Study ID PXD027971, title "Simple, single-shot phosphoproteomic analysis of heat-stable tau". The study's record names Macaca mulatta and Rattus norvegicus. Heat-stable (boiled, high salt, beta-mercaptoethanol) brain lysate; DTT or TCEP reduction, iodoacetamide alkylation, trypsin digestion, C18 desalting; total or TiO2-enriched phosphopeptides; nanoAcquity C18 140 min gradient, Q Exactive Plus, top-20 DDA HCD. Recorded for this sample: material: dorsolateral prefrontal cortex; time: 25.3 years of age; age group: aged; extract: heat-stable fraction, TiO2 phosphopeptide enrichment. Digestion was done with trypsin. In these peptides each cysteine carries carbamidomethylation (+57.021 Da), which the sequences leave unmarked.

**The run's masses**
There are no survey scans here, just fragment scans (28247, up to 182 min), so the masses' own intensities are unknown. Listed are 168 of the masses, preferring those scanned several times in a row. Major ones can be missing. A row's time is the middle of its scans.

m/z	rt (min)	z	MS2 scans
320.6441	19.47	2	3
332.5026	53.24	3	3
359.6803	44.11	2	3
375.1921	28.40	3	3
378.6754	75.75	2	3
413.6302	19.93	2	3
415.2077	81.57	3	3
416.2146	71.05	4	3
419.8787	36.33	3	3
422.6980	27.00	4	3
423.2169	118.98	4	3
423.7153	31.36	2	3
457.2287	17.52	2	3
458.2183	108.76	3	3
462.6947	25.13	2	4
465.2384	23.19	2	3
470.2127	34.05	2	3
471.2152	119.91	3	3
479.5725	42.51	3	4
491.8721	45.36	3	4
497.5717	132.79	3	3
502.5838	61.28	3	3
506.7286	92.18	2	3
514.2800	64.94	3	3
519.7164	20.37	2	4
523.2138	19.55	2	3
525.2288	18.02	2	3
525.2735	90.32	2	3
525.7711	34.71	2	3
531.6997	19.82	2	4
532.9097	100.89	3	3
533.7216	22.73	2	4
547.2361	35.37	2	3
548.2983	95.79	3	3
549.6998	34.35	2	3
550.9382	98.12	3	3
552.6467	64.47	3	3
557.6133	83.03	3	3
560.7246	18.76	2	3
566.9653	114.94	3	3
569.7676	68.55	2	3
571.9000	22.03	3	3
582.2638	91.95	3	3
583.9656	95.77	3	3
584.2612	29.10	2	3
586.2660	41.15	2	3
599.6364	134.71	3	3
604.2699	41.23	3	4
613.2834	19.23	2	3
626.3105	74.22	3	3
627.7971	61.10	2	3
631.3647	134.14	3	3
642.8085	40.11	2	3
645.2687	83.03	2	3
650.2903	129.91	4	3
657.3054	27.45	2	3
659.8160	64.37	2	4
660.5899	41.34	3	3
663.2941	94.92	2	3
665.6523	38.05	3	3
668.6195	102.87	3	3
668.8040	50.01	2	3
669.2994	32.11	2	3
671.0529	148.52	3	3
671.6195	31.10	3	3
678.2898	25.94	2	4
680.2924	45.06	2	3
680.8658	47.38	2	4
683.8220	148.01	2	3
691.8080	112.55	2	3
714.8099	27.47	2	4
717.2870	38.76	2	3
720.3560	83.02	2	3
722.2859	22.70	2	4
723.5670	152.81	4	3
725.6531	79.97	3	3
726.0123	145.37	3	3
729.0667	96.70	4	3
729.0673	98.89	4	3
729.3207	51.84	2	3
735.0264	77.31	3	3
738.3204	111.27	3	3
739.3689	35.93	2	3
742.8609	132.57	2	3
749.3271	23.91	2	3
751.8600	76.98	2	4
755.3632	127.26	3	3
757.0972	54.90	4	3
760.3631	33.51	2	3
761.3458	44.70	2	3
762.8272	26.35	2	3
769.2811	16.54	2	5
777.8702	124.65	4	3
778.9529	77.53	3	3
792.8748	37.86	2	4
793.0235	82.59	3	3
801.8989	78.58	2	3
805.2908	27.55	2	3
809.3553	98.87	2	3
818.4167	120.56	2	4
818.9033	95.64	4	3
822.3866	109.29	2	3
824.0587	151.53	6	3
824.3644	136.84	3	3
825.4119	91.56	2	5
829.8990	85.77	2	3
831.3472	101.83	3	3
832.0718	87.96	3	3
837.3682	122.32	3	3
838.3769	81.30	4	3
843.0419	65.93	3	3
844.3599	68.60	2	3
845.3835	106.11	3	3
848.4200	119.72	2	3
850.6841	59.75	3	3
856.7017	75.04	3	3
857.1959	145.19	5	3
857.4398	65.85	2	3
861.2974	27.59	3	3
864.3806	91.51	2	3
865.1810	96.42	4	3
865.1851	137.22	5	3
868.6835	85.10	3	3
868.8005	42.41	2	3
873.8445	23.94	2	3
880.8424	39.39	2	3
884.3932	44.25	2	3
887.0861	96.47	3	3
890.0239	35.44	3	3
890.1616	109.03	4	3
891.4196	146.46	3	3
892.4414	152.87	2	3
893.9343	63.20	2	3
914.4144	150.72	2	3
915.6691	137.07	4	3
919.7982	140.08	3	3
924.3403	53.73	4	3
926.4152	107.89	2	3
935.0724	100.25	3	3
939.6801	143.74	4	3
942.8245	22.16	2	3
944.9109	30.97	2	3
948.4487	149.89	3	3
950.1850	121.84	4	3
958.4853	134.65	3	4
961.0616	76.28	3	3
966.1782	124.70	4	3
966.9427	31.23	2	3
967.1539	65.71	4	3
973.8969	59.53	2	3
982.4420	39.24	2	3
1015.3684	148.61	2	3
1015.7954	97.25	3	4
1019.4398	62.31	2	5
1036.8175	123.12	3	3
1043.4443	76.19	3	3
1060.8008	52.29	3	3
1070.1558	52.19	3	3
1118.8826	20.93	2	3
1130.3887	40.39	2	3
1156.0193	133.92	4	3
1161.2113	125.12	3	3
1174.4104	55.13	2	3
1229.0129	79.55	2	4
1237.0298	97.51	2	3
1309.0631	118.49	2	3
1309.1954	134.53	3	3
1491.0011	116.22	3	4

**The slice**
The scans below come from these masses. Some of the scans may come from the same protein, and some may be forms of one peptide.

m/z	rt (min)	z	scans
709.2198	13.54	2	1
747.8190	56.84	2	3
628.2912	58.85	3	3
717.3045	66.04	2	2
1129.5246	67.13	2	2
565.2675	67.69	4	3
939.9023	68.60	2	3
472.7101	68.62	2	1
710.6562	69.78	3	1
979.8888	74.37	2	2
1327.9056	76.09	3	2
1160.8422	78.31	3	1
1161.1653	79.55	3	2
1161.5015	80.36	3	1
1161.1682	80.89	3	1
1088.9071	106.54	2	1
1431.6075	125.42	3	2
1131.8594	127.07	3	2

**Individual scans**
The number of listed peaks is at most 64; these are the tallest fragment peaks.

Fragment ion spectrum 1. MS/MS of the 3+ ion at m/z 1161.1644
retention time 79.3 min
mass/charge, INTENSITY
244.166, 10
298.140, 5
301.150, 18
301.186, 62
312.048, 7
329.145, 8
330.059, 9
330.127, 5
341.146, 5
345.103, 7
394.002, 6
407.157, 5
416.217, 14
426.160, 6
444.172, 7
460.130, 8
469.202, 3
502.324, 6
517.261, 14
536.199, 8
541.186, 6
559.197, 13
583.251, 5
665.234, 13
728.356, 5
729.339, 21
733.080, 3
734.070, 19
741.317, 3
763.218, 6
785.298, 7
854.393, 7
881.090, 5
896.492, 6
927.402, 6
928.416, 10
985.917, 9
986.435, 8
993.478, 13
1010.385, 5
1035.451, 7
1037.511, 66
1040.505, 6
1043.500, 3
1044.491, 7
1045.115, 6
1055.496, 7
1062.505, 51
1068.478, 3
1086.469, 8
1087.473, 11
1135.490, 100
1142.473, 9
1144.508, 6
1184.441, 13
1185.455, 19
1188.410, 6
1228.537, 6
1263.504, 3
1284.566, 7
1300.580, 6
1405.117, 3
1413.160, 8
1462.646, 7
Peak assignments: y2 +PK 244.166; y3 +G 301.186; y4 +N(+0.98) 416.217; y5 +T 517.261; y7 +PD 729.339; y18++ 928.416; y19++ +D 985.917; y20++ +V 1035.451; b4 329.145; b5 +D 444.172; b6 +D 559.197; b8 +PE 785.298; y9-H2O 927.402; y10-H2O 1055.496; y27-NH3++ 1405.117; y28-H3PO4++ 1413.160; b5-H2O 426.160; b6-H2O 541.186; b10-NH3 1010.385; b26-H3PO4++ 1284.566; a4 301.150; int DVD 330.127; int PEN 341.146; int PENQ 469.202; int PENQN 583.251
Best match: GGDVDDPENQNSALVDTDAS(+79.97)GGLTKESPDTN(+0.98)GPK, fairly confident
Source protein: A kinase-anchoring proteins AKAP-5 and AKAP-12 calmodulin (CaM)-binding domain-containing protein (EGK_15252, G7MQ44)

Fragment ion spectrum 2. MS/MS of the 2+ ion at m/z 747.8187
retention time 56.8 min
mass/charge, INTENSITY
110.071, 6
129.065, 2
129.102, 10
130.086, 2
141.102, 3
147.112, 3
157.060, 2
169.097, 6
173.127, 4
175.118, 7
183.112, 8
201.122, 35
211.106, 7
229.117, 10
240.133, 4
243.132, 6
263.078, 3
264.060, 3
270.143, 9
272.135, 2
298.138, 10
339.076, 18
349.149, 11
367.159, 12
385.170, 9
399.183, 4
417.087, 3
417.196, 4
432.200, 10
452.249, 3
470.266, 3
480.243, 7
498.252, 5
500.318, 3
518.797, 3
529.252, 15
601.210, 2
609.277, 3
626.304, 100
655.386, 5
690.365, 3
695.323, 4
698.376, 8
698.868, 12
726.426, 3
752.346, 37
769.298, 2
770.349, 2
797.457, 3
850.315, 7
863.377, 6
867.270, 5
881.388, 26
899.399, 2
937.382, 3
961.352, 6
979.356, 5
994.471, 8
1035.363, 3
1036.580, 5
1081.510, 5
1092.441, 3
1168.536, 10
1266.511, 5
Peak assignments: y1 +R 175.118; y3 +PC 432.200; y4 +P 529.252; y5 +P 626.304; y7 +GS(+79.97) 850.315; y8 +E 979.356; y9 +L 1092.441; y11 +SS 1266.511; b2 +EV 229.117; y5-NH3 609.277; y6-H3PO4 695.323; y7-H3PO4 752.346; y8-H3PO4 881.388; y8-H2O 961.352; y9-H3PO4 994.471; y10-H3PO4 1081.510; y11-H3PO4 1168.536; b2-H2O 211.106; b3-H2O 298.138; b4-H2O 385.170; b5-H2O 498.252; a2 201.122; int LE 243.132; int SSLE 417.196
Best match: EVSSLEGS(+79.97)PPPCR, confident
Source protein: A kinase-anchoring proteins AKAP-5 and AKAP-12 calmodulin (CaM)-binding domain-containing protein (EGK_15252, G7MQ44)

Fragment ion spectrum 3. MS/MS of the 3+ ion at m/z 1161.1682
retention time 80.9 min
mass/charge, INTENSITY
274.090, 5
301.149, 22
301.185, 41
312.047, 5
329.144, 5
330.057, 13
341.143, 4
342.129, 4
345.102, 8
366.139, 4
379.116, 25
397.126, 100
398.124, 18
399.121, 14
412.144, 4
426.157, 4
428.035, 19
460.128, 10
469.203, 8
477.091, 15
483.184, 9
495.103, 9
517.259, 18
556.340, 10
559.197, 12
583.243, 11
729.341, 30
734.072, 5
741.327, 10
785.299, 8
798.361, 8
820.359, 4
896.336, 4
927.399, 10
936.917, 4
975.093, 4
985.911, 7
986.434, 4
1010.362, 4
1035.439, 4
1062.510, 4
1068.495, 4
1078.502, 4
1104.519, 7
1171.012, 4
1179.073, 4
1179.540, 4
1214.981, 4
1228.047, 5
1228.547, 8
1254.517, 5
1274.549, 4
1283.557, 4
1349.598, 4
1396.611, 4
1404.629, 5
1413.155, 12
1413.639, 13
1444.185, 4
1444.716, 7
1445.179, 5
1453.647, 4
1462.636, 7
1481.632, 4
Same precursor as scan 1, but 2 min later. A modification may sit on another residue here, which would move the fragments between the two sites. The peaks in common include scan 1's b4, b6, b8, y3, y5 and y7.
Peak assignments: y3 +GPK 301.185; y5 +TN(+0.98) 517.259; y7 +PD 729.341; y23++ 1171.012; y24++ +N 1228.047; y27++ +ENQ 1413.639; b4 329.144; b6 +DD 559.197; b8 +PE 785.299; y8-H2O 798.361; y9-H2O 927.399; y19-H2O++ 936.917; y22-H2O++ 1078.502; y24-H3PO4++ 1179.073; y25-NH3++ 1283.557; y27-H2O++ 1404.629; y28-H3PO4++ 1413.155; y28-NH3++ 1453.647; b5-H2O 426.157; b10-NH3 1010.362; a4 301.149; int PEN 341.143; int DPE 342.129; int PENQ 469.203; int PENQN 583.243; y24++ 13C 1228.547
Best match: GGDVDDPENQNS(+79.97)ALVDTDASGGLTKESPDTN(+0.98)GPK, leaning
Source protein: A kinase-anchoring proteins AKAP-5 and AKAP-12 calmodulin (CaM)-binding domain-containing protein (EGK_15252, G7MQ44), if the peptide is right

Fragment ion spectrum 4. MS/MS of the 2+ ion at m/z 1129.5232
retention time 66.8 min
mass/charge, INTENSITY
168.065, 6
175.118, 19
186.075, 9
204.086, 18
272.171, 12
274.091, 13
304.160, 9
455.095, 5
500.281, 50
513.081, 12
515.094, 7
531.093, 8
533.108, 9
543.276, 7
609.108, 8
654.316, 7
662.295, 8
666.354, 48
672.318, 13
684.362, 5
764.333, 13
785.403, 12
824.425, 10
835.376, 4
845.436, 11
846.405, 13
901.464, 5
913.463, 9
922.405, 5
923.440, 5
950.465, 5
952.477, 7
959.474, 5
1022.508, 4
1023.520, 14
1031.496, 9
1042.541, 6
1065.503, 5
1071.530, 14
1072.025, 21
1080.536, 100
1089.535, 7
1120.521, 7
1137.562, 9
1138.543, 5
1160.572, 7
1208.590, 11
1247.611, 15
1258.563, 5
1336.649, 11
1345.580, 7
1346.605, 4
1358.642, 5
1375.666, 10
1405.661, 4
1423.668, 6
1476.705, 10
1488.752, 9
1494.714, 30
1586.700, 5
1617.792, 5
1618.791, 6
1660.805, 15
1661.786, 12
Peak assignments: y1 +R 175.118; y2 +E 304.160; y4 +PV 500.281; y6 +PS(+79.97) 764.333; y7 +A 835.376; y8 +S 922.405; y11 +HAQ 1258.563; y12 +S 1345.580; y17++ 950.465; b5 543.276; b6 +E 672.318; b7 +L 785.403; b8 +Q 913.463; b10 +SH 1137.562; b11 +A 1208.590; b12 +Q 1336.649; b13 +S 1423.668; b14 +A 1494.714; y6-H3PO4 666.354; y8-H3PO4 824.425; y9-H3PO4 952.477; y10-H3PO4 1023.520; y11-H3PO4 1160.572; y12-H3PO4 1247.611; y13-H3PO4 1375.666; y14-H3PO4 1488.752; y15-H3PO4 1617.792; y17-H3PO4++ 901.464; b6-H2O 654.316; b13-H2O 1405.661; b14-H2O 1476.705; b16-H3PO4 1660.805; precursor-H3PO4++ 1080.536; precursor-H2O++ 1120.521; y15-H3PO4 13C 1618.791
Best match: KDDALELQSHAQSAPS(+79.97)PVER, confident
Source protein: A kinase-anchoring proteins AKAP-5 and AKAP-12 calmodulin (CaM)-binding domain-containing protein (EGK_15252, G7MQ44)

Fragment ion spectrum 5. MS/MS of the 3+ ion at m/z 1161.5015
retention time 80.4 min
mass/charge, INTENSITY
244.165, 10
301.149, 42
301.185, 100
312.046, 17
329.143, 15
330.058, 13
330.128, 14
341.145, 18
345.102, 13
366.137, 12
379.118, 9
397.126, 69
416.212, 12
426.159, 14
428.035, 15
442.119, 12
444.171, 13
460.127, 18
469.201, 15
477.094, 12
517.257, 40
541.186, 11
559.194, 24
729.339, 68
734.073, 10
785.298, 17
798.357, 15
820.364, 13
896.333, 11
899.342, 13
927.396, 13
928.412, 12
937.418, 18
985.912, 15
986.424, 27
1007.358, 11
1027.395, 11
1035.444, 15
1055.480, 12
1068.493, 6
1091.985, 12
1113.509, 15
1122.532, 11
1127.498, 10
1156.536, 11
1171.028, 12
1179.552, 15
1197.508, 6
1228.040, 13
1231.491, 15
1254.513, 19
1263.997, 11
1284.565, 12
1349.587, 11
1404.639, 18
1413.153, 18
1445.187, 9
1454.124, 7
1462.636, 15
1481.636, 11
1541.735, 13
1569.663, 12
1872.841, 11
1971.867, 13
Peak assignments: y2 +PK 244.165; y3 +G 301.185; y4 +N(+0.98) 416.212; y5 +T 517.257; y7 +PD 729.339; y18++ 928.412; y19++ +D 985.912; y20++ +V 1035.444; y21++ +L 1091.985; y22++ +A 1127.498; y23++ +S 1171.028; y24++ +N 1228.040; b4 329.143; b5 +D 444.171; b6 +D 559.194; b8 +PE 785.298; b9 +N 899.342; b10 +Q 1027.395; y8-H2O 798.357; y9-H2O 927.396; y10-H2O 1055.480; y11-H2O 1156.536; y16-H2O 1541.735; y19-H3PO4 1872.841; y28-H3PO4++ 1413.153; b5-H2O 426.159; b6-H2O 541.186; b26-H3PO4++ 1284.565; a4 301.149; int DVD 330.128; int PEN 341.145; int PENQ 469.201
Best match: GGDVDDPENQNSALVDT(+79.97)DASGGLTKESPDTN(+0.98)GPK as its M+1 isotope, fairly confident
Source protein: A kinase-anchoring proteins AKAP-5 and AKAP-12 calmodulin (CaM)-binding domain-containing protein (EGK_15252, G7MQ44)

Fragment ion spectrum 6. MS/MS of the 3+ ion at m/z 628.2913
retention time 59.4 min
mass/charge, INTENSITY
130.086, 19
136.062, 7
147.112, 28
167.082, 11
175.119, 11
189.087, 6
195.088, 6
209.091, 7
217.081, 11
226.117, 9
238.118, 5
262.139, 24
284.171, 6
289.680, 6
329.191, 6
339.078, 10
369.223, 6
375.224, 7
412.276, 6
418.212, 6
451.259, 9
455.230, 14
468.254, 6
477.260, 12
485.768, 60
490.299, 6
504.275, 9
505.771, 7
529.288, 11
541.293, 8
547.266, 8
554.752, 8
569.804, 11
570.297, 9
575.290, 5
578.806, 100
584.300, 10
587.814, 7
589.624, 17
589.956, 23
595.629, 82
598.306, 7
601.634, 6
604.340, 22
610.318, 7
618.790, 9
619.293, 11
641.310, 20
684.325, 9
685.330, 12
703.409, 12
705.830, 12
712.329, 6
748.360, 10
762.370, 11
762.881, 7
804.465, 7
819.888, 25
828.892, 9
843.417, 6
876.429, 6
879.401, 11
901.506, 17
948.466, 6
Peak assignments: y1 +K 147.112; y2 +D 262.139; y3 +L 375.224; y5 +DE 619.293; y7 +KE 876.429; b3 +VRR 412.276; y1-NH3 130.086; b5-H3PO4++ 289.680; b8-H3PO4++ 455.230; b11-H3PO4++ 641.310; b12-H3PO4++ 705.830; b13-H3PO4++ 762.370; b14-H3PO4++ 819.888; precursor-H3PO4+++ 595.629
Best match: VRRPS(+79.97)ESDKEDELDK, leaning; alternatively VRRPSES(+79.97)DKEDELDK, doubtful
Source protein: A kinase-anchoring proteins AKAP-5 and AKAP-12 calmodulin (CaM)-binding domain-containing protein (EGK_15252, G7MQ44)

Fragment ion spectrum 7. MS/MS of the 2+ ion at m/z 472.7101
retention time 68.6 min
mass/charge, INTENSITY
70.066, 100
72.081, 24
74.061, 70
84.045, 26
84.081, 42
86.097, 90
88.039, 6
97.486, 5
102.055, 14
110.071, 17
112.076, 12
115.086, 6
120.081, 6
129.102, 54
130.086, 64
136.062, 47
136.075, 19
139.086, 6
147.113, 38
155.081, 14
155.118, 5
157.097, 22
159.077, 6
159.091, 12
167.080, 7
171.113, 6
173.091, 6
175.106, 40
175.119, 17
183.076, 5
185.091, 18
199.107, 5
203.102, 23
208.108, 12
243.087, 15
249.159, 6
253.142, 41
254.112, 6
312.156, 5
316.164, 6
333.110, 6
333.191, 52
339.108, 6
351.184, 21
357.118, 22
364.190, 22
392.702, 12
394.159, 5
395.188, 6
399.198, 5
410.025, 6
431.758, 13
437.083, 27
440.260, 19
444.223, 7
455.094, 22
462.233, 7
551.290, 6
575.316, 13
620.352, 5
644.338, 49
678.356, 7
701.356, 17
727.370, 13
Peak assignments: y1 +K 147.113; y2 +W 333.191; y3 +E 462.233; y4 +L 575.316; b2 +TT 203.102; y1-H2O 129.102; y1-NH3 130.086; y2-NH3 316.164; y3-H2O 444.223; y5-H3PO4 644.338; b2-H2O 185.091; a1 74.061; a2 175.106; immonium E-H2O 84.045; immonium K-NH3 84.081; immonium L/I 86.097; immonium E 102.055; immonium W 159.091
Best match: TTS(+79.97)LEWK, fairly confident
Source protein: A kinase-anchoring proteins AKAP-5 and AKAP-12 calmodulin (CaM)-binding domain-containing protein (EGK_15252, G7MQ44)

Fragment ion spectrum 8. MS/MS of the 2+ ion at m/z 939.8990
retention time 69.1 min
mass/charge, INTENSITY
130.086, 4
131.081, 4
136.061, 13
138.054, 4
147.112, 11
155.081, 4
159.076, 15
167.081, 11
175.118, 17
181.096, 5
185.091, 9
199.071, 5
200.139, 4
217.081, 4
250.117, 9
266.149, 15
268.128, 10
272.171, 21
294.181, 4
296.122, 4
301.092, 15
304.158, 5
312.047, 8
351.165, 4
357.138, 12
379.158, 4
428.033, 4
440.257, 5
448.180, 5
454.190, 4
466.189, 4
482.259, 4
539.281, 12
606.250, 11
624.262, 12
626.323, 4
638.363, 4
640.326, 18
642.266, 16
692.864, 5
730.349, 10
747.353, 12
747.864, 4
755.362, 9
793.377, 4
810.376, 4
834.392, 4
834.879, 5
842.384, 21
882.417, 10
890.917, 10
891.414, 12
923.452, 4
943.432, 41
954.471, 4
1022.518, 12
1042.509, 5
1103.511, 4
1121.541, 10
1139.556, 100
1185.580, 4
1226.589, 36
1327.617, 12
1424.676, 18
Peak assignments: y1 +K 147.112; y2 +F 294.181; y4 +ST 482.259; y5 +G 539.281; y6 +T 640.326; y7 +D 755.362; y8 +S 842.384; y9 +T 943.432; y10 +V 1042.509; y11 +P 1139.556; y12 +S 1226.589; y13 +T 1327.617; y14 +P 1424.676; b2 +SA 159.076; y1-NH3 130.086; y11-H2O 1121.541; y15-H3PO4++ 747.353; b4-H3PO4 357.138; b5-H3PO4 454.190; b7-H3PO4 642.266; a2 131.081; precursor-H3PO4++ 890.917; int SP-H2O 167.081; int SP 185.091; int DT-H2O 199.071; int DT 217.081; precursor-H3PO4++ 13C 891.414
Best match: SAES(+79.97)PTSPVTSDTGSTFK, fairly confident
Source protein: A kinase-anchoring proteins AKAP-5 and AKAP-12 calmodulin (CaM)-binding domain-containing protein (EGK_15252, G7MQ44)

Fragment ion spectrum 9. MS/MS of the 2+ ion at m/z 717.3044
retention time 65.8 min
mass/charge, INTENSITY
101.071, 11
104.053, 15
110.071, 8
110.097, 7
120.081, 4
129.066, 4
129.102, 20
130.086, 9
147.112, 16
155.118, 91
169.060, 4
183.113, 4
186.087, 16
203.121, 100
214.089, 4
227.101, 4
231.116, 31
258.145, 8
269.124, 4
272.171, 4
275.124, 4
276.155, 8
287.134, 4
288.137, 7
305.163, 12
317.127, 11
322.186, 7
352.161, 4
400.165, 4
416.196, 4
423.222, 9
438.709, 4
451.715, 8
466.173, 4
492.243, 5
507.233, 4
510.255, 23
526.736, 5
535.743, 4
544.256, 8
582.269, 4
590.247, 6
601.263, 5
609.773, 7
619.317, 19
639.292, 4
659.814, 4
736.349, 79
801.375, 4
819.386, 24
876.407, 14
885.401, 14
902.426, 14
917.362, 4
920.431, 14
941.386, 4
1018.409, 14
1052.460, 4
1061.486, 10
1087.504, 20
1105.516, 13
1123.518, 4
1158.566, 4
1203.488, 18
Peak assignments: y1 +K 147.112; y2 +E 276.155; y3 +F 423.222; y4 +S 510.255; y5 +E 639.292; y6 +P 736.349; y7 +T(+79.97) 917.362; y8 +T 1018.409; y10 +GQ 1203.488; b2 +VM 231.116; b3 +G 288.137; b4 +Q 416.196; y1-H2O 129.102; y1-NH3 130.086; y2-H2O 258.145; y4-H2O 492.243; y7-H3PO4 819.386; y8-H3PO4 920.431; y10-H3PO4 1105.516; a2 203.121; int GQ 186.087; int PE 227.101; int GQT-H2O 269.124; int GQT 287.134; int MGQ 317.127; int PESFE 590.247; immonium Q 101.071; immonium M 104.053; immonium F 120.081
Best match: VMGQTT(+79.97)PESFEK, confident
Source protein: A kinase-anchoring proteins AKAP-5 and AKAP-12 calmodulin (CaM)-binding domain-containing protein (EGK_15252, G7MQ44)

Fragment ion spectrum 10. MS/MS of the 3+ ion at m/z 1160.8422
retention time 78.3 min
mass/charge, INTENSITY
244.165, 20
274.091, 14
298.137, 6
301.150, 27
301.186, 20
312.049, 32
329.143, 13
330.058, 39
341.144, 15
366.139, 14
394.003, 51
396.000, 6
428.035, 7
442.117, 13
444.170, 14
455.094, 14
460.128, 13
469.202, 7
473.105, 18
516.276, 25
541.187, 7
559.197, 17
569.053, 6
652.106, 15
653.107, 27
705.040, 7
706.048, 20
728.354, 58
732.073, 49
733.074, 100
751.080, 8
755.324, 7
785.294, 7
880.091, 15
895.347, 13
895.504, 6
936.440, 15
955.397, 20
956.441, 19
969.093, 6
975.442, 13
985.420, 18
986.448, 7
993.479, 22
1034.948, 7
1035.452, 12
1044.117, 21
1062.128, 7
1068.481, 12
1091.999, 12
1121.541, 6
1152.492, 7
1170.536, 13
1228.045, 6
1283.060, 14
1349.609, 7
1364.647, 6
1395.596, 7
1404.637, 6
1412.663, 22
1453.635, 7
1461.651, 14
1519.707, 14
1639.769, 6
Against scan 1, this peptide measures about 0.97 Da lighter. Recurring here: that scan's b4, b5, b6, b8, y2 and y3. Moved by the same mass, divided by the ion's charge: that scan's y19++ to 985.420, y20++ to 1034.948.
Peak assignments: y2 +PK 244.165; y3 +G 301.186; y5 +TN 516.276; y7 +PD 728.354; y8 +S(+79.97) 895.347; y10 +KE 1152.492; y19++ 985.420; y20++ +V 1034.948; y23++ +SAL 1170.536; y28++ 1461.651; b4 329.143; b5 +D 444.170; b6 +D 559.197; b8 +PE 785.294; y12-NH3 1349.609; y19-H3PO4++ 936.440; y23-H3PO4++ 1121.541; y25-NH3++ 1283.060; y28-H3PO4++ 1412.663; b6-H2O 541.187; a4 301.150; int PEN 341.144; int PENQ 469.202; y20++ 13C 1035.452
Best match: GGDVDDPENQNSALVDTDASGGLTKES(+79.97)PDTNGPK, fairly confident
Source protein: A kinase-anchoring proteins AKAP-5 and AKAP-12 calmodulin (CaM)-binding domain-containing protein (EGK_15252, G7MQ44)

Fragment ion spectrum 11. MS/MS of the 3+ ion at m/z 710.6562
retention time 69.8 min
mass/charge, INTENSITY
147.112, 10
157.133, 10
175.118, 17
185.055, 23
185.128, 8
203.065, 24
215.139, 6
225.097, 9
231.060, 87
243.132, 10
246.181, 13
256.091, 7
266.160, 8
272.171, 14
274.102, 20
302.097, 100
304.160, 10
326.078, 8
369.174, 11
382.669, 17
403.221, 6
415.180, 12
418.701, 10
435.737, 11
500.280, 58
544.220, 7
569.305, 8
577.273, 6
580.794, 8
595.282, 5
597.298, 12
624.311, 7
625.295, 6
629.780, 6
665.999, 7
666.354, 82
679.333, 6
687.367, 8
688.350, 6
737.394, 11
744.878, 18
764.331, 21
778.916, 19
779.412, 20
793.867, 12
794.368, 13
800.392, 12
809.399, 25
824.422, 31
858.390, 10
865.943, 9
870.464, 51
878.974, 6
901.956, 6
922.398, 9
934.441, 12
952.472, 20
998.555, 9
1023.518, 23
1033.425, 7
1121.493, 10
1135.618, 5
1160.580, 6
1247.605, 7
Against scan 4, this peptide measures about 128.09 Da lighter. Recurring here: that scan's y1, y2, y4, y6 and y8. Moved by the same mass: that scan's b5 to 415.180 (b4 here), b6 to 544.220 (b5 here).
Peak assignments: y1 +R 175.118; y2 +E 304.160; y4 +PV 500.280; y6 +PS(+79.97) 764.331; y6++ 382.669; y8 +SA 922.398; y10 +AQ 1121.493; y11++ +H 629.780; y14++ +LQS 793.867; y15++ +E 858.390; b2 +DD 231.060; b3 +A 302.097; b4 +L 415.180; b5 +E 544.220; y5-H3PO4 569.305; y6-H3PO4 666.354; y7-H3PO4 737.394; y8-H3PO4 824.422; y9-H3PO4 952.472; y9-NH3 1033.425; y10-H3PO4 1023.518; y11-H3PO4 1160.580; y11-H3PO4++ 580.794; y12-H3PO4 1247.605; y12-H3PO4++ 624.311; y14-H3PO4++ 744.878; y15-H3PO4++ 809.399; y16-H3PO4++ 865.943; a2 203.065; a3 274.102; int AL-CO 157.133; int AL 185.128; int LE-CO 215.139; int SH 225.097; int LE 243.132; y14++ 13C 794.368
Best match: DDALELQSHAQSAPS(+79.97)PVER, confident
Source protein: A kinase-anchoring proteins AKAP-5 and AKAP-12 calmodulin (CaM)-binding domain-containing protein (EGK_15252, G7MQ44)

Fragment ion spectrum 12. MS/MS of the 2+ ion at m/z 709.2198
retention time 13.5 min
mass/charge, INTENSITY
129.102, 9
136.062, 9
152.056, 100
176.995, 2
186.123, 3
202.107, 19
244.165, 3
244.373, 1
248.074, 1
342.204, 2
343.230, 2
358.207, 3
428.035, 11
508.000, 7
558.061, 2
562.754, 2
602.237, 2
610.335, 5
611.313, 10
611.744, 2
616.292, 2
Peak assignments: y2 +PK 244.165; y4 +GG 358.207; y6 +EE 616.292; b2 +KG 186.123; y1-H2O 129.102
Best match: KGS(+79.97)S(+79.97)S(+79.97)DEEGGPK, leaning
Source protein: A kinase-anchoring proteins AKAP-5 and AKAP-12 calmodulin (CaM)-binding domain-containing protein (EGK_15252, G7MQ44), if the peptide is right

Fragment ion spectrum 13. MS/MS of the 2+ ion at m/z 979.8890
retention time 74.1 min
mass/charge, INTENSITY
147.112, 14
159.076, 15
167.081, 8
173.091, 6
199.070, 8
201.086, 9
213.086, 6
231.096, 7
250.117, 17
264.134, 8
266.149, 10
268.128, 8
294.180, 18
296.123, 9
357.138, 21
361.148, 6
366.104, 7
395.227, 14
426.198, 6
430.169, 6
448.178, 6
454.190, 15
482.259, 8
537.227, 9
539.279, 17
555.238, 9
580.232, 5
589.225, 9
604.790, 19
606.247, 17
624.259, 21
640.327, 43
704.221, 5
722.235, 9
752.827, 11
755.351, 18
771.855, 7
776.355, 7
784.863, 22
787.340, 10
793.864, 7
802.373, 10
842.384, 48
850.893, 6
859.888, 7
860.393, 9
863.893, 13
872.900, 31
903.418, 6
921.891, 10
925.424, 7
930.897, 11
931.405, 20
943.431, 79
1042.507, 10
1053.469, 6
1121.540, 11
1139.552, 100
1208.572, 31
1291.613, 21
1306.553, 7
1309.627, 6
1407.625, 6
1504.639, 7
Relative to scan 8, this peptide measures about 79.98 Da heavier. The peaks in common include that scan's y4, y5, y6, y7, y8, y9, y10 and y11. Shifted by that mass: scan 8's y12 to 1306.553, y14 to 1504.639.
Peak assignments: y1 +K 147.112; y2 +F 294.180; y3 +T 395.227; y4 +S 482.259; y5 +G 539.279; y6 +T 640.327; y7 +D 755.351; y8 +S 842.384; y9 +T 943.431; y10 +V 1042.507; y11 +P 1139.552; y12 +S(+79.97) 1306.553; y14 +PT 1504.639; y14++ 752.827; b2 +SA 159.076; y9-H2O 925.424; y11-H2O 1121.540; y12-H3PO4 1208.572; y12-H3PO4++ 604.790; y13-H3PO4 1309.627; y15-H3PO4++ 787.340; b4-H3PO4 357.138; b5-H3PO4 454.190; b6-H3PO4 555.238; b7-H3PO4 722.235; precursor-H3PO4++ 930.897; int AE-CO 173.091; int AE 201.086; int S(+79.97)PT 366.104; precursor-H3PO4++ 13C 931.405
Best match: SAES(+79.97)PTS(+79.97)PVTSDTGSTFK, confident
Source protein: A kinase-anchoring proteins AKAP-5 and AKAP-12 calmodulin (CaM)-binding domain-containing protein (EGK_15252, G7MQ44)

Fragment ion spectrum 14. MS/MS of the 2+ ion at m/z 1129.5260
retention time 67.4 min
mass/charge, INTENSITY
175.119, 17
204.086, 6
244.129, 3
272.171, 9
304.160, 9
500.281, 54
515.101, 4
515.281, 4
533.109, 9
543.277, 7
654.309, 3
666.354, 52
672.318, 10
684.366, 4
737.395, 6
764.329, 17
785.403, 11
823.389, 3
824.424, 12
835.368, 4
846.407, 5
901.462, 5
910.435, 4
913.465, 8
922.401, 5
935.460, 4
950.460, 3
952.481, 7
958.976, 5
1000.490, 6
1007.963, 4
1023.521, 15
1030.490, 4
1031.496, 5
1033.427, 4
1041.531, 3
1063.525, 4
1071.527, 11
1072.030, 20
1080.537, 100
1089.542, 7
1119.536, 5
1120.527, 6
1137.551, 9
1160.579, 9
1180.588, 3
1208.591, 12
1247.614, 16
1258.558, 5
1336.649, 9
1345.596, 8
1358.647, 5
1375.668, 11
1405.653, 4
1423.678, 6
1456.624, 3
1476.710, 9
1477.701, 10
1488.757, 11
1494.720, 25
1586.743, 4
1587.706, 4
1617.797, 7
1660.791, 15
Same precursor as scan 4. Recurring here: that scan's y2, y4, y6, y7, y8, y11, y12 and y17++.
Peak assignments: y1 +R 175.119; y2 +E 304.160; y4 +PV 500.281; y6 +PS(+79.97) 764.329; y7 +A 835.368; y8 +S 922.401; y11 +HAQ 1258.558; y12 +S 1345.596; y14 +LQ 1586.743; y17++ +ALE 950.460; y18++ +D 1007.963; b2 +KD 244.129; b5 +DAL 543.277; b6 +E 672.318; b7 +L 785.403; b8 +Q 913.465; b9 +S 1000.490; b10 +H 1137.551; b11 +A 1208.591; b12 +Q 1336.649; b13 +S 1423.678; b14 +A 1494.720; y6-H3PO4 666.354; y7-H3PO4 737.395; y8-H3PO4 824.424; y9-H3PO4 952.481; y9-NH3 1033.427; y10-H3PO4 1023.521; y11-H3PO4 1160.579; y12-H3PO4 1247.614; y13-H3PO4 1375.668; y13-NH3 1456.624; y14-H3PO4 1488.757; y15-H3PO4 1617.797; y17-H3PO4++ 901.462; y18-H3PO4++ 958.976; b6-H2O 654.309; b10-H2O 1119.536; b13-H2O 1405.653; b14-H2O 1476.710; b14-NH3 1477.701; b16-H3PO4 1660.791; a5 515.281; a11 1180.588; precursor-H3PO4++ 1080.537; precursor-H2O++ 1120.527
Best match: KDDALELQSHAQSAPS(+79.97)PVER, confident
Source protein: A kinase-anchoring proteins AKAP-5 and AKAP-12 calmodulin (CaM)-binding domain-containing protein (EGK_15252, G7MQ44)

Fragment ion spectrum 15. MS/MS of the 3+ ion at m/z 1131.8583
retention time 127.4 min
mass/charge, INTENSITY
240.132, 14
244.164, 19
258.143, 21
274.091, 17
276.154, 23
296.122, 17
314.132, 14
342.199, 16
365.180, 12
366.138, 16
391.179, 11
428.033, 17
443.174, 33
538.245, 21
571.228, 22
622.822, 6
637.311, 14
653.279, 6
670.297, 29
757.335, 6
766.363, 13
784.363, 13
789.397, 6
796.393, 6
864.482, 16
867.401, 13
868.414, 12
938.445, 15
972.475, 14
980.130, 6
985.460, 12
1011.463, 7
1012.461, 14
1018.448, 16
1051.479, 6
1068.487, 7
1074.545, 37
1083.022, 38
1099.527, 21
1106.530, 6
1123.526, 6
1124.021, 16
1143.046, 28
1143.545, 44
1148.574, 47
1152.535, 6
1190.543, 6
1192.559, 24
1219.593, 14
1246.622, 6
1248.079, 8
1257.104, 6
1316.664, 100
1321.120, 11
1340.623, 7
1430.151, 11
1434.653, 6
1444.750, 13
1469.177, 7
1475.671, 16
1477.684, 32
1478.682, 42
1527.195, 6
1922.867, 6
Peak assignments: y2 +EK 276.154; y3 +D 391.179; y4 +F 538.245; y5 +V 637.311; y6 +E 766.363; y7 +T 867.401; y8 +A 938.445; y10 +PL 1148.574; y11 +A 1219.593; y12 +P 1316.664; y13 +K 1444.750; y18++ 972.475; y26++ 1434.653; b3 +VEL 342.199; b7 784.363; y2-H2O 258.143; y21-H3PO4++ 1099.527; y22-H3PO4++ 1143.046; y23-H3PO4++ 1192.559; y25-H3PO4++ 1321.120; y28-H3PO4++ 1477.684; int PSE-H2O 296.122; int PSE 314.132; int PSEE 443.174; int PSEEQ 571.228; int PSEEQV 670.297; y22-H3PO4++ 13C 1143.545
Best match: VELPSEEQVSGS(+79.97)QGPSEEKPAPLATEVFDEK, tentative; alternatively VELPSEEQVSGSQGPS(+79.97)EEKPAPLATEVFDEK, tentative; alternatively VELPSEEQVS(+79.97)GSQGPSEEKPAPLATEVFDEK, doubtful
Source protein: A kinase-anchoring proteins AKAP-5 and AKAP-12 calmodulin (CaM)-binding domain-containing protein (EGK_15252, G7MQ44)

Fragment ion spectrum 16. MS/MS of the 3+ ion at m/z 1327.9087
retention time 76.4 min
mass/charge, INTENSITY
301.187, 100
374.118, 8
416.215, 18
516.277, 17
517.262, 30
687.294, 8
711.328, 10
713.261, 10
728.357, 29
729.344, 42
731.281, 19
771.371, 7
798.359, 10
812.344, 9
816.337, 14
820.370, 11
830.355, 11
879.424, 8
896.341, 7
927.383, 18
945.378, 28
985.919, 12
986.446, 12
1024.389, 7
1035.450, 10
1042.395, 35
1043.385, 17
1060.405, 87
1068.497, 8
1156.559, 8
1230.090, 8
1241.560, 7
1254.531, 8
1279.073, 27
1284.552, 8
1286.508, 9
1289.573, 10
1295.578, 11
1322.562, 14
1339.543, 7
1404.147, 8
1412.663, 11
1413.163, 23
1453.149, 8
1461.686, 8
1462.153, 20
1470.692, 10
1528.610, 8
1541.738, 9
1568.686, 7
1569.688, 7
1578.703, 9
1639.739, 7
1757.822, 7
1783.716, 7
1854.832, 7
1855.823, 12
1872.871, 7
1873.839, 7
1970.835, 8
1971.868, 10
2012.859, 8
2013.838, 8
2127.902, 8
Relative to scan 10, the neutral mass is about 501.20 Da heavier. Shared peaks include scan 10's y3, y5 and y7. Shifted by that mass: that scan's b4 to 830.355 (b8 here), b5 to 945.378 (b9 here), b6 to 1060.405 (b10 here), b8 to 1286.508 (b12 here).
Peak assignments: y3 +GPK 301.187; y5 +TN 516.277; y7 +PD 728.357; y9 +ES(+79.97) 1024.389; y18 1854.832; b3 +EDE 374.118; b7 731.281; b8 +V 830.355; b9 +D 945.378; b10 +D 1060.405; b12 +PE 1286.508; b14 +NQ 1528.610; b19 2012.859; b20 +D 2127.902; y7-NH3 711.328; y27-H2O++ 1404.147; y28-H3PO4++ 1412.663; y28-NH3++ 1453.149; b7-H2O 713.261; b8-H2O 812.344; b9-H2O 927.383; b10-H2O 1042.395; b10-NH3 1043.385; b17-NH3 1783.716; b31-H3PO4++ 1578.703; y28-H3PO4++ 13C 1413.163; y18 13C 1855.823
Best match: EDEKGGDVDDPENQNSALVDTDASGGLTKES(+79.97)PDTNGPK, leaning; alternatively EDEKGGDVDDPENQNSALVDTDASGGLT(+79.97)KESPDTNGPK, doubtful
Source protein: A kinase-anchoring proteins AKAP-5 and AKAP-12 calmodulin (CaM)-binding domain-containing protein (EGK_15252, G7MQ44), if the peptide is right

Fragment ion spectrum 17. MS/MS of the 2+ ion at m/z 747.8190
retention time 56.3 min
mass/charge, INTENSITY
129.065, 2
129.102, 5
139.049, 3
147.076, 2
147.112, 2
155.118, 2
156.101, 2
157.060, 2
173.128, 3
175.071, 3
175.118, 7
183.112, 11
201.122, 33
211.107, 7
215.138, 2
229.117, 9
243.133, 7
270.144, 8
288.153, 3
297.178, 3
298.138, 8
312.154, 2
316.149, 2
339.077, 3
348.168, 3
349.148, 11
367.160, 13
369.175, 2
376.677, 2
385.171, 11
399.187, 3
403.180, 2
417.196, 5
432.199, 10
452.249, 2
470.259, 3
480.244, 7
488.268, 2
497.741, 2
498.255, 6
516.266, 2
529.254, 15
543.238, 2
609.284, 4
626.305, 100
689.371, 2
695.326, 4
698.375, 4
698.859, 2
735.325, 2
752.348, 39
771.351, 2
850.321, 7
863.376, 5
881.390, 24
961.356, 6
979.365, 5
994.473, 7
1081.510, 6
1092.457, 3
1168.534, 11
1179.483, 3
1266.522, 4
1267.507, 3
Same precursor as scan 2. Shared peaks include that scan's y1, y3, y4, y5, y7, y8, y9 and y11.
Peak assignments: y1 +R 175.118; y3 +PC 432.199; y4 +P 529.254; y5 +P 626.305; y7 +GS(+79.97) 850.321; y8 +E 979.365; y9 +L 1092.457; y10 +S 1179.483; y11 +S 1266.522; b2 +EV 229.117; b3 +S 316.149; b4 +S 403.180; b5 +L 516.266; y5-NH3 609.284; y6-H3PO4 695.326; y6-H3PO4++ 348.168; y7-H3PO4 752.348; y7-H3PO4++ 376.677; y8-H3PO4 881.390; y8-H2O 961.356; y9-H3PO4 994.473; y9-H3PO4++ 497.741; y10-H3PO4 1081.510; y11-H3PO4 1168.534; b2-H2O 211.107; b3-H2O 298.138; b4-H2O 385.171; b5-H2O 498.255; b8-H3PO4 771.351; a2 201.122; a3 288.153; a5 488.268; int SS-CO 147.076; int SS-H2O 157.060; int SS 175.071; int LE-CO 215.138; int LE 243.133; int SSLE 417.196
Best match: EVSSLEGS(+79.97)PPPCR, confident
Source protein: A kinase-anchoring proteins AKAP-5 and AKAP-12 calmodulin (CaM)-binding domain-containing protein (EGK_15252, G7MQ44)

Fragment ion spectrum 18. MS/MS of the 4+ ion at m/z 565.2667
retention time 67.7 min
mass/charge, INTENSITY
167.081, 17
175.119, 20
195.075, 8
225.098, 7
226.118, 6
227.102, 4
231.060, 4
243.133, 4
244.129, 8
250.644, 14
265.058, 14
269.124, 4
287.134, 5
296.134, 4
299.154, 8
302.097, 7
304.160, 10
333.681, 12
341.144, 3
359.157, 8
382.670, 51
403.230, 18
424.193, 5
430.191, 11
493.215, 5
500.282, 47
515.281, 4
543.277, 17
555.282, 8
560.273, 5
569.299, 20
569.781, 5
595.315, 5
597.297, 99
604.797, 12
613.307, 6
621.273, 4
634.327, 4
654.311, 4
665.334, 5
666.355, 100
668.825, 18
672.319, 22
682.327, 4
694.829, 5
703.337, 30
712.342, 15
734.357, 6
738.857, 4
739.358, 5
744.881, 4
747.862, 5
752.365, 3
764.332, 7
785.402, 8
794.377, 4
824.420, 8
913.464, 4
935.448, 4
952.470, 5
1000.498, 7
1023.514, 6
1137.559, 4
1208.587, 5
Same neutral mass as scan 14, in a different charge state and at about the same time. Shared peaks include scan 14's b8, b9, b10, b11, y1, y2, y4 and y6.
Peak assignments: y1 +R 175.119; y2 +E 304.160; y3 +V 403.230; y4 +P 500.282; y4++ 250.644; y6 +PS(+79.97) 764.332; y6++ 382.670; b2 +KD 244.129; b3 +D 359.157; b4 +A 430.191; b5 +L 543.277; b6 +E 672.319; b7 +L 785.402; b8 +Q 913.464; b9 +S 1000.498; b10 +H 1137.559; b11 +A 1208.587; b11++ 604.797; b12++ +Q 668.825; b13++ +S 712.342; b14++ +A 747.862; y2-NH3 287.134; y5-H3PO4 569.299; y6-H3PO4 666.355; y6-H3PO4++ 333.681; y8-H3PO4 824.420; y10-H3PO4 1023.514; y11-NH3++ 621.273; y14-H3PO4++ 744.881; b2-H2O 226.118; b2-NH3 227.102; b3-H2O 341.144; b6-H2O 654.311; b10-H2O++ 560.273; b13-H2O++ 703.337; b14-H2O++ 738.857; a5 515.281; int SH 225.098; int DD 231.060; int LE 243.133; int PS(+79.97) 265.058; int SHA 296.134; int DDA 302.097; int QSHA 424.193; b14-H2O++ 13C 739.358
Best match: KDDALELQSHAQSAPS(+79.97)PVER, confident
Source protein: A kinase-anchoring proteins AKAP-5 and AKAP-12 calmodulin (CaM)-binding domain-containing protein (EGK_15252, G7MQ44)

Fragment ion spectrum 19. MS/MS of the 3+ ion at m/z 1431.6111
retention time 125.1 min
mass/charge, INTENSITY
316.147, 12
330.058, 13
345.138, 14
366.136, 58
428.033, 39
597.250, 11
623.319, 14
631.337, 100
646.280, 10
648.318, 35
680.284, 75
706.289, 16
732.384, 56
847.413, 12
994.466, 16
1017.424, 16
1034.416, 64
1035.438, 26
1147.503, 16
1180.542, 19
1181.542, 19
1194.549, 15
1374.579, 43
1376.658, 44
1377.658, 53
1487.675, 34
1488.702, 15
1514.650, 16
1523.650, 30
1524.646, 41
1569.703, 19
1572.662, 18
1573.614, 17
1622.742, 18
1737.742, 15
Peak assignments: y6 631.337; y7 +T 732.384; y8 +D 847.413; y9 +F 994.466; y11 +AD 1180.542; y13 +PV 1376.658; y26++ 1374.579; y30++ 1572.662; b3 +SQE 345.138; b6 +MVM 706.289; b9 +EQA 1034.416; b10 +I 1147.503; y30-H3PO4++ 1523.650; int PPDSAE 597.250; y11 13C 1181.542; y13 13C 1377.658
Best match: SQEMVMEQAIPPDSAETPTDSETDGST(+79.97)PVADFDTPGTTQK as its M+2 isotope, doubtful; alternatively SQEMVMEQAIPPDSAET(+79.97)PTDSETDGSTPVADFDTPGTTQK as its M+2 isotope, doubtful; alternatively SQEMVMEQAIPPDSAETPTDSETDGS(+79.97)TPVADFDTPGTTQK as its M+2 isotope, doubtful; alternatively SQEMVMEQAIPPDS(+79.97)AETPTDSETDGSTPVADFDTPGTTQK as its M+2 isotope, doubtful
Source protein: A kinase-anchoring proteins AKAP-5 and AKAP-12 calmodulin (CaM)-binding domain-containing protein (EGK_15252, G7MQ44), if the peptide is right

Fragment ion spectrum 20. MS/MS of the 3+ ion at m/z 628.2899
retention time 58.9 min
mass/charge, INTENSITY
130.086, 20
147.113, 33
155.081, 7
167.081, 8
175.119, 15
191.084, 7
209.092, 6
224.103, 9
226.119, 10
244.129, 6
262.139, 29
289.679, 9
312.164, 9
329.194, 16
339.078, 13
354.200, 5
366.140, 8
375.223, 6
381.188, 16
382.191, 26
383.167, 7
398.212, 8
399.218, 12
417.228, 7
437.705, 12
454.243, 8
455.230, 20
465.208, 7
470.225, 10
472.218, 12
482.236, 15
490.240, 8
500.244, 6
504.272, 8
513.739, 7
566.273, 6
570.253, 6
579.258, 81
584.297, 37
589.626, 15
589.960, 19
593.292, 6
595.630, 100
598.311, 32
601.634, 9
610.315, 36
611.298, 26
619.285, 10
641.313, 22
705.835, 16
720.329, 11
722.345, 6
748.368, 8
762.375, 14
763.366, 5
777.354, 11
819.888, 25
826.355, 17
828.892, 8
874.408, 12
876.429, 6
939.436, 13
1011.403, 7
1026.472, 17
Peak assignments: y1 +K 147.113; y2 +D 262.139; y3 +L 375.223; y7 876.429; y1-NH3 130.086; y2-H2O 244.129; b5-H3PO4++ 289.679; b6-H3PO4++ 354.200; b8-H3PO4++ 455.230; b11-H3PO4++ 641.313; b12-H3PO4++ 705.835; b13-H3PO4++ 762.375; b14-H3PO4++ 819.888; precursor-H3PO4+++ 595.630
Best match: VRRPS(+79.97)ESDKEDELDK, fairly confident
Source protein: A kinase-anchoring proteins AKAP-5 and AKAP-12 calmodulin (CaM)-binding domain-containing protein (EGK_15252, G7MQ44)

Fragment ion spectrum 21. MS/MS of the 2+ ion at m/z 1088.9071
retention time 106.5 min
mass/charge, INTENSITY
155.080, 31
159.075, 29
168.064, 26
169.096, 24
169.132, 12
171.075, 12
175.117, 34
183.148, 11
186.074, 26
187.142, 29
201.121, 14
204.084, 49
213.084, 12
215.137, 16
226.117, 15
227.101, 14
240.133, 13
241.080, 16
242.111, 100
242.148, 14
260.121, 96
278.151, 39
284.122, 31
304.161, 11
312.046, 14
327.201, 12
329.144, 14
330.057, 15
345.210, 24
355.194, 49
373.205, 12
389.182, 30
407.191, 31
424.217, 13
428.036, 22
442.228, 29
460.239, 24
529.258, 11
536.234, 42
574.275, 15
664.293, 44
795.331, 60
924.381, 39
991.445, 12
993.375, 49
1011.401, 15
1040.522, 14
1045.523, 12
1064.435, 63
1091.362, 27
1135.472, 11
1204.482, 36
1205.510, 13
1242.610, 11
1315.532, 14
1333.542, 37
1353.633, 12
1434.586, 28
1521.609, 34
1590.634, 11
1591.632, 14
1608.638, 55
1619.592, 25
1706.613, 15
Peak assignments: y2 +MK 278.151; y3 +E 407.191; y4 +E 536.234; y5 +Q 664.293; y6 +M 795.331; y7 +E 924.381; y8 +S(+79.97) 1091.362; b2 +SA 159.075; b3 +T 260.121; b4 +L 373.205; b5 +S 460.239; y3-H2O 389.182; y9-H3PO4 1064.435; y10-H3PO4 1135.472; y14-H3PO4 1619.592; y15-H3PO4 1706.613; b3-H2O 242.111; b4-H2O 355.194; b5-H2O 442.228; b6-H2O 529.258; a4 345.210; int TL-CO 187.142; int LS 201.121; int TL 215.137
Best match: SATLSST(+79.97)ESAAS(+79.97)EMQEEMK, tentative; alternatively SATLSST(+79.97)ES(+79.97)AASEMQEEMK, doubtful; alternatively SATLSS(+79.97)TESAAS(+79.97)EMQEEMK, doubtful; alternatively SATLSS(+79.97)TES(+79.97)AASEMQEEMK, doubtful
Source protein: A kinase-anchoring proteins AKAP-5 and AKAP-12 calmodulin (CaM)-binding domain-containing protein (EGK_15252, G7MQ44)

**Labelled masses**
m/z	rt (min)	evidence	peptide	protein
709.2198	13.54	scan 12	KGS(+79.97)S(+79.97)S(+79.97)DEEGGPK (uncertain)	A kinase-anchoring proteins AKAP-5 and AKAP-12 calmodulin (CaM)-binding domain-containing protein (G7MQ44), if the peptide is right
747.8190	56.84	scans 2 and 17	EVSSLEGS(+79.97)PPPCR	A kinase-anchoring proteins AKAP-5 and AKAP-12 calmodulin (CaM)-binding domain-containing protein (G7MQ44)
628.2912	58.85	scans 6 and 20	VRRPS(+79.97)ESDKEDELDK	A kinase-anchoring proteins AKAP-5 and AKAP-12 calmodulin (CaM)-binding domain-containing protein (G7MQ44)
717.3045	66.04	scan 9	VMGQTT(+79.97)PESFEK	A kinase-anchoring proteins AKAP-5 and AKAP-12 calmodulin (CaM)-binding domain-containing protein (G7MQ44)
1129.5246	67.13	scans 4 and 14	KDDALELQSHAQSAPS(+79.97)PVER	A kinase-anchoring proteins AKAP-5 and AKAP-12 calmodulin (CaM)-binding domain-containing protein (G7MQ44)
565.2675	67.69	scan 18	KDDALELQSHAQSAPS(+79.97)PVER	A kinase-anchoring proteins AKAP-5 and AKAP-12 calmodulin (CaM)-binding domain-containing protein (G7MQ44)
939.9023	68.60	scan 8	SAES(+79.97)PTSPVTSDTGSTFK	A kinase-anchoring proteins AKAP-5 and AKAP-12 calmodulin (CaM)-binding domain-containing protein (G7MQ44)
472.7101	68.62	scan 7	TTS(+79.97)LEWK	A kinase-anchoring proteins AKAP-5 and AKAP-12 calmodulin (CaM)-binding domain-containing protein (G7MQ44)
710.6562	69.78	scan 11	DDALELQSHAQSAPS(+79.97)PVER	A kinase-anchoring proteins AKAP-5 and AKAP-12 calmodulin (CaM)-binding domain-containing protein (G7MQ44)
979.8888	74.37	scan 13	SAES(+79.97)PTS(+79.97)PVTSDTGSTFK	A kinase-anchoring proteins AKAP-5 and AKAP-12 calmodulin (CaM)-binding domain-containing protein (G7MQ44)
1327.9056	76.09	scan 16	EDEKGGDVDDPENQNSALVDTDASGGLTKES(+79.97)PDTNGPK (uncertain)	A kinase-anchoring proteins AKAP-5 and AKAP-12 calmodulin (CaM)-binding domain-containing protein (G7MQ44), if the peptide is right
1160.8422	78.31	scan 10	GGDVDDPENQNSALVDTDASGGLTKES(+79.97)PDTNGPK	A kinase-anchoring proteins AKAP-5 and AKAP-12 calmodulin (CaM)-binding domain-containing protein (G7MQ44)
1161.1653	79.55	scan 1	GGDVDDPENQNSALVDTDAS(+79.97)GGLTKESPDTN(+0.98)GPK	A kinase-anchoring proteins AKAP-5 and AKAP-12 calmodulin (CaM)-binding domain-containing protein (G7MQ44)
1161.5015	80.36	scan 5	GGDVDDPENQNSALVDT(+79.97)DASGGLTKESPDTN(+0.98)GPK as its M+1 isotope	A kinase-anchoring proteins AKAP-5 and AKAP-12 calmodulin (CaM)-binding domain-containing protein (G7MQ44)
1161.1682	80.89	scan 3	GGDVDDPENQNS(+79.97)ALVDTDASGGLTKESPDTN(+0.98)GPK (uncertain)	A kinase-anchoring proteins AKAP-5 and AKAP-12 calmodulin (CaM)-binding domain-containing protein (G7MQ44), if the peptide is right
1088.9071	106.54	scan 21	SATLSST(+79.97)ESAAS(+79.97)EMQEEMK (site uncertain)	A kinase-anchoring proteins AKAP-5 and AKAP-12 calmodulin (CaM)-binding domain-containing protein (G7MQ44)
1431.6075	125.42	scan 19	SQEMVMEQAIPPDSAETPTDSETDGST(+79.97)PVADFDTPGTTQK as its M+2 isotope (only a guess)	A kinase-anchoring proteins AKAP-5 and AKAP-12 calmodulin (CaM)-binding domain-containing protein (G7MQ44), if the peptide is right
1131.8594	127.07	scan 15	VELPSEEQVSGS(+79.97)QGPSEEKPAPLATEVFDEK (site uncertain)	A kinase-anchoring proteins AKAP-5 and AKAP-12 calmodulin (CaM)-binding domain-containing protein (G7MQ44)

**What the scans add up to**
- Scans 1, 2, 4, 5, 6, 7, 8, 9, 10, 11, 13, 14, 15, 17, 18, 20 and 21: 10 peptides of A kinase-anchoring proteins AKAP-5 and AKAP-12 calmodulin (CaM)-binding domain-containing protein (EGK_15252, G7MQ44). These scans cover residues 227-244, 324-354, 569-583, 586-604, 1057-1068, 1262-1281, 1334-1346, 1451-1457 and 1648-1681 of its 1729 residues. Scans 3, 12, 16 and 19 may belong here too.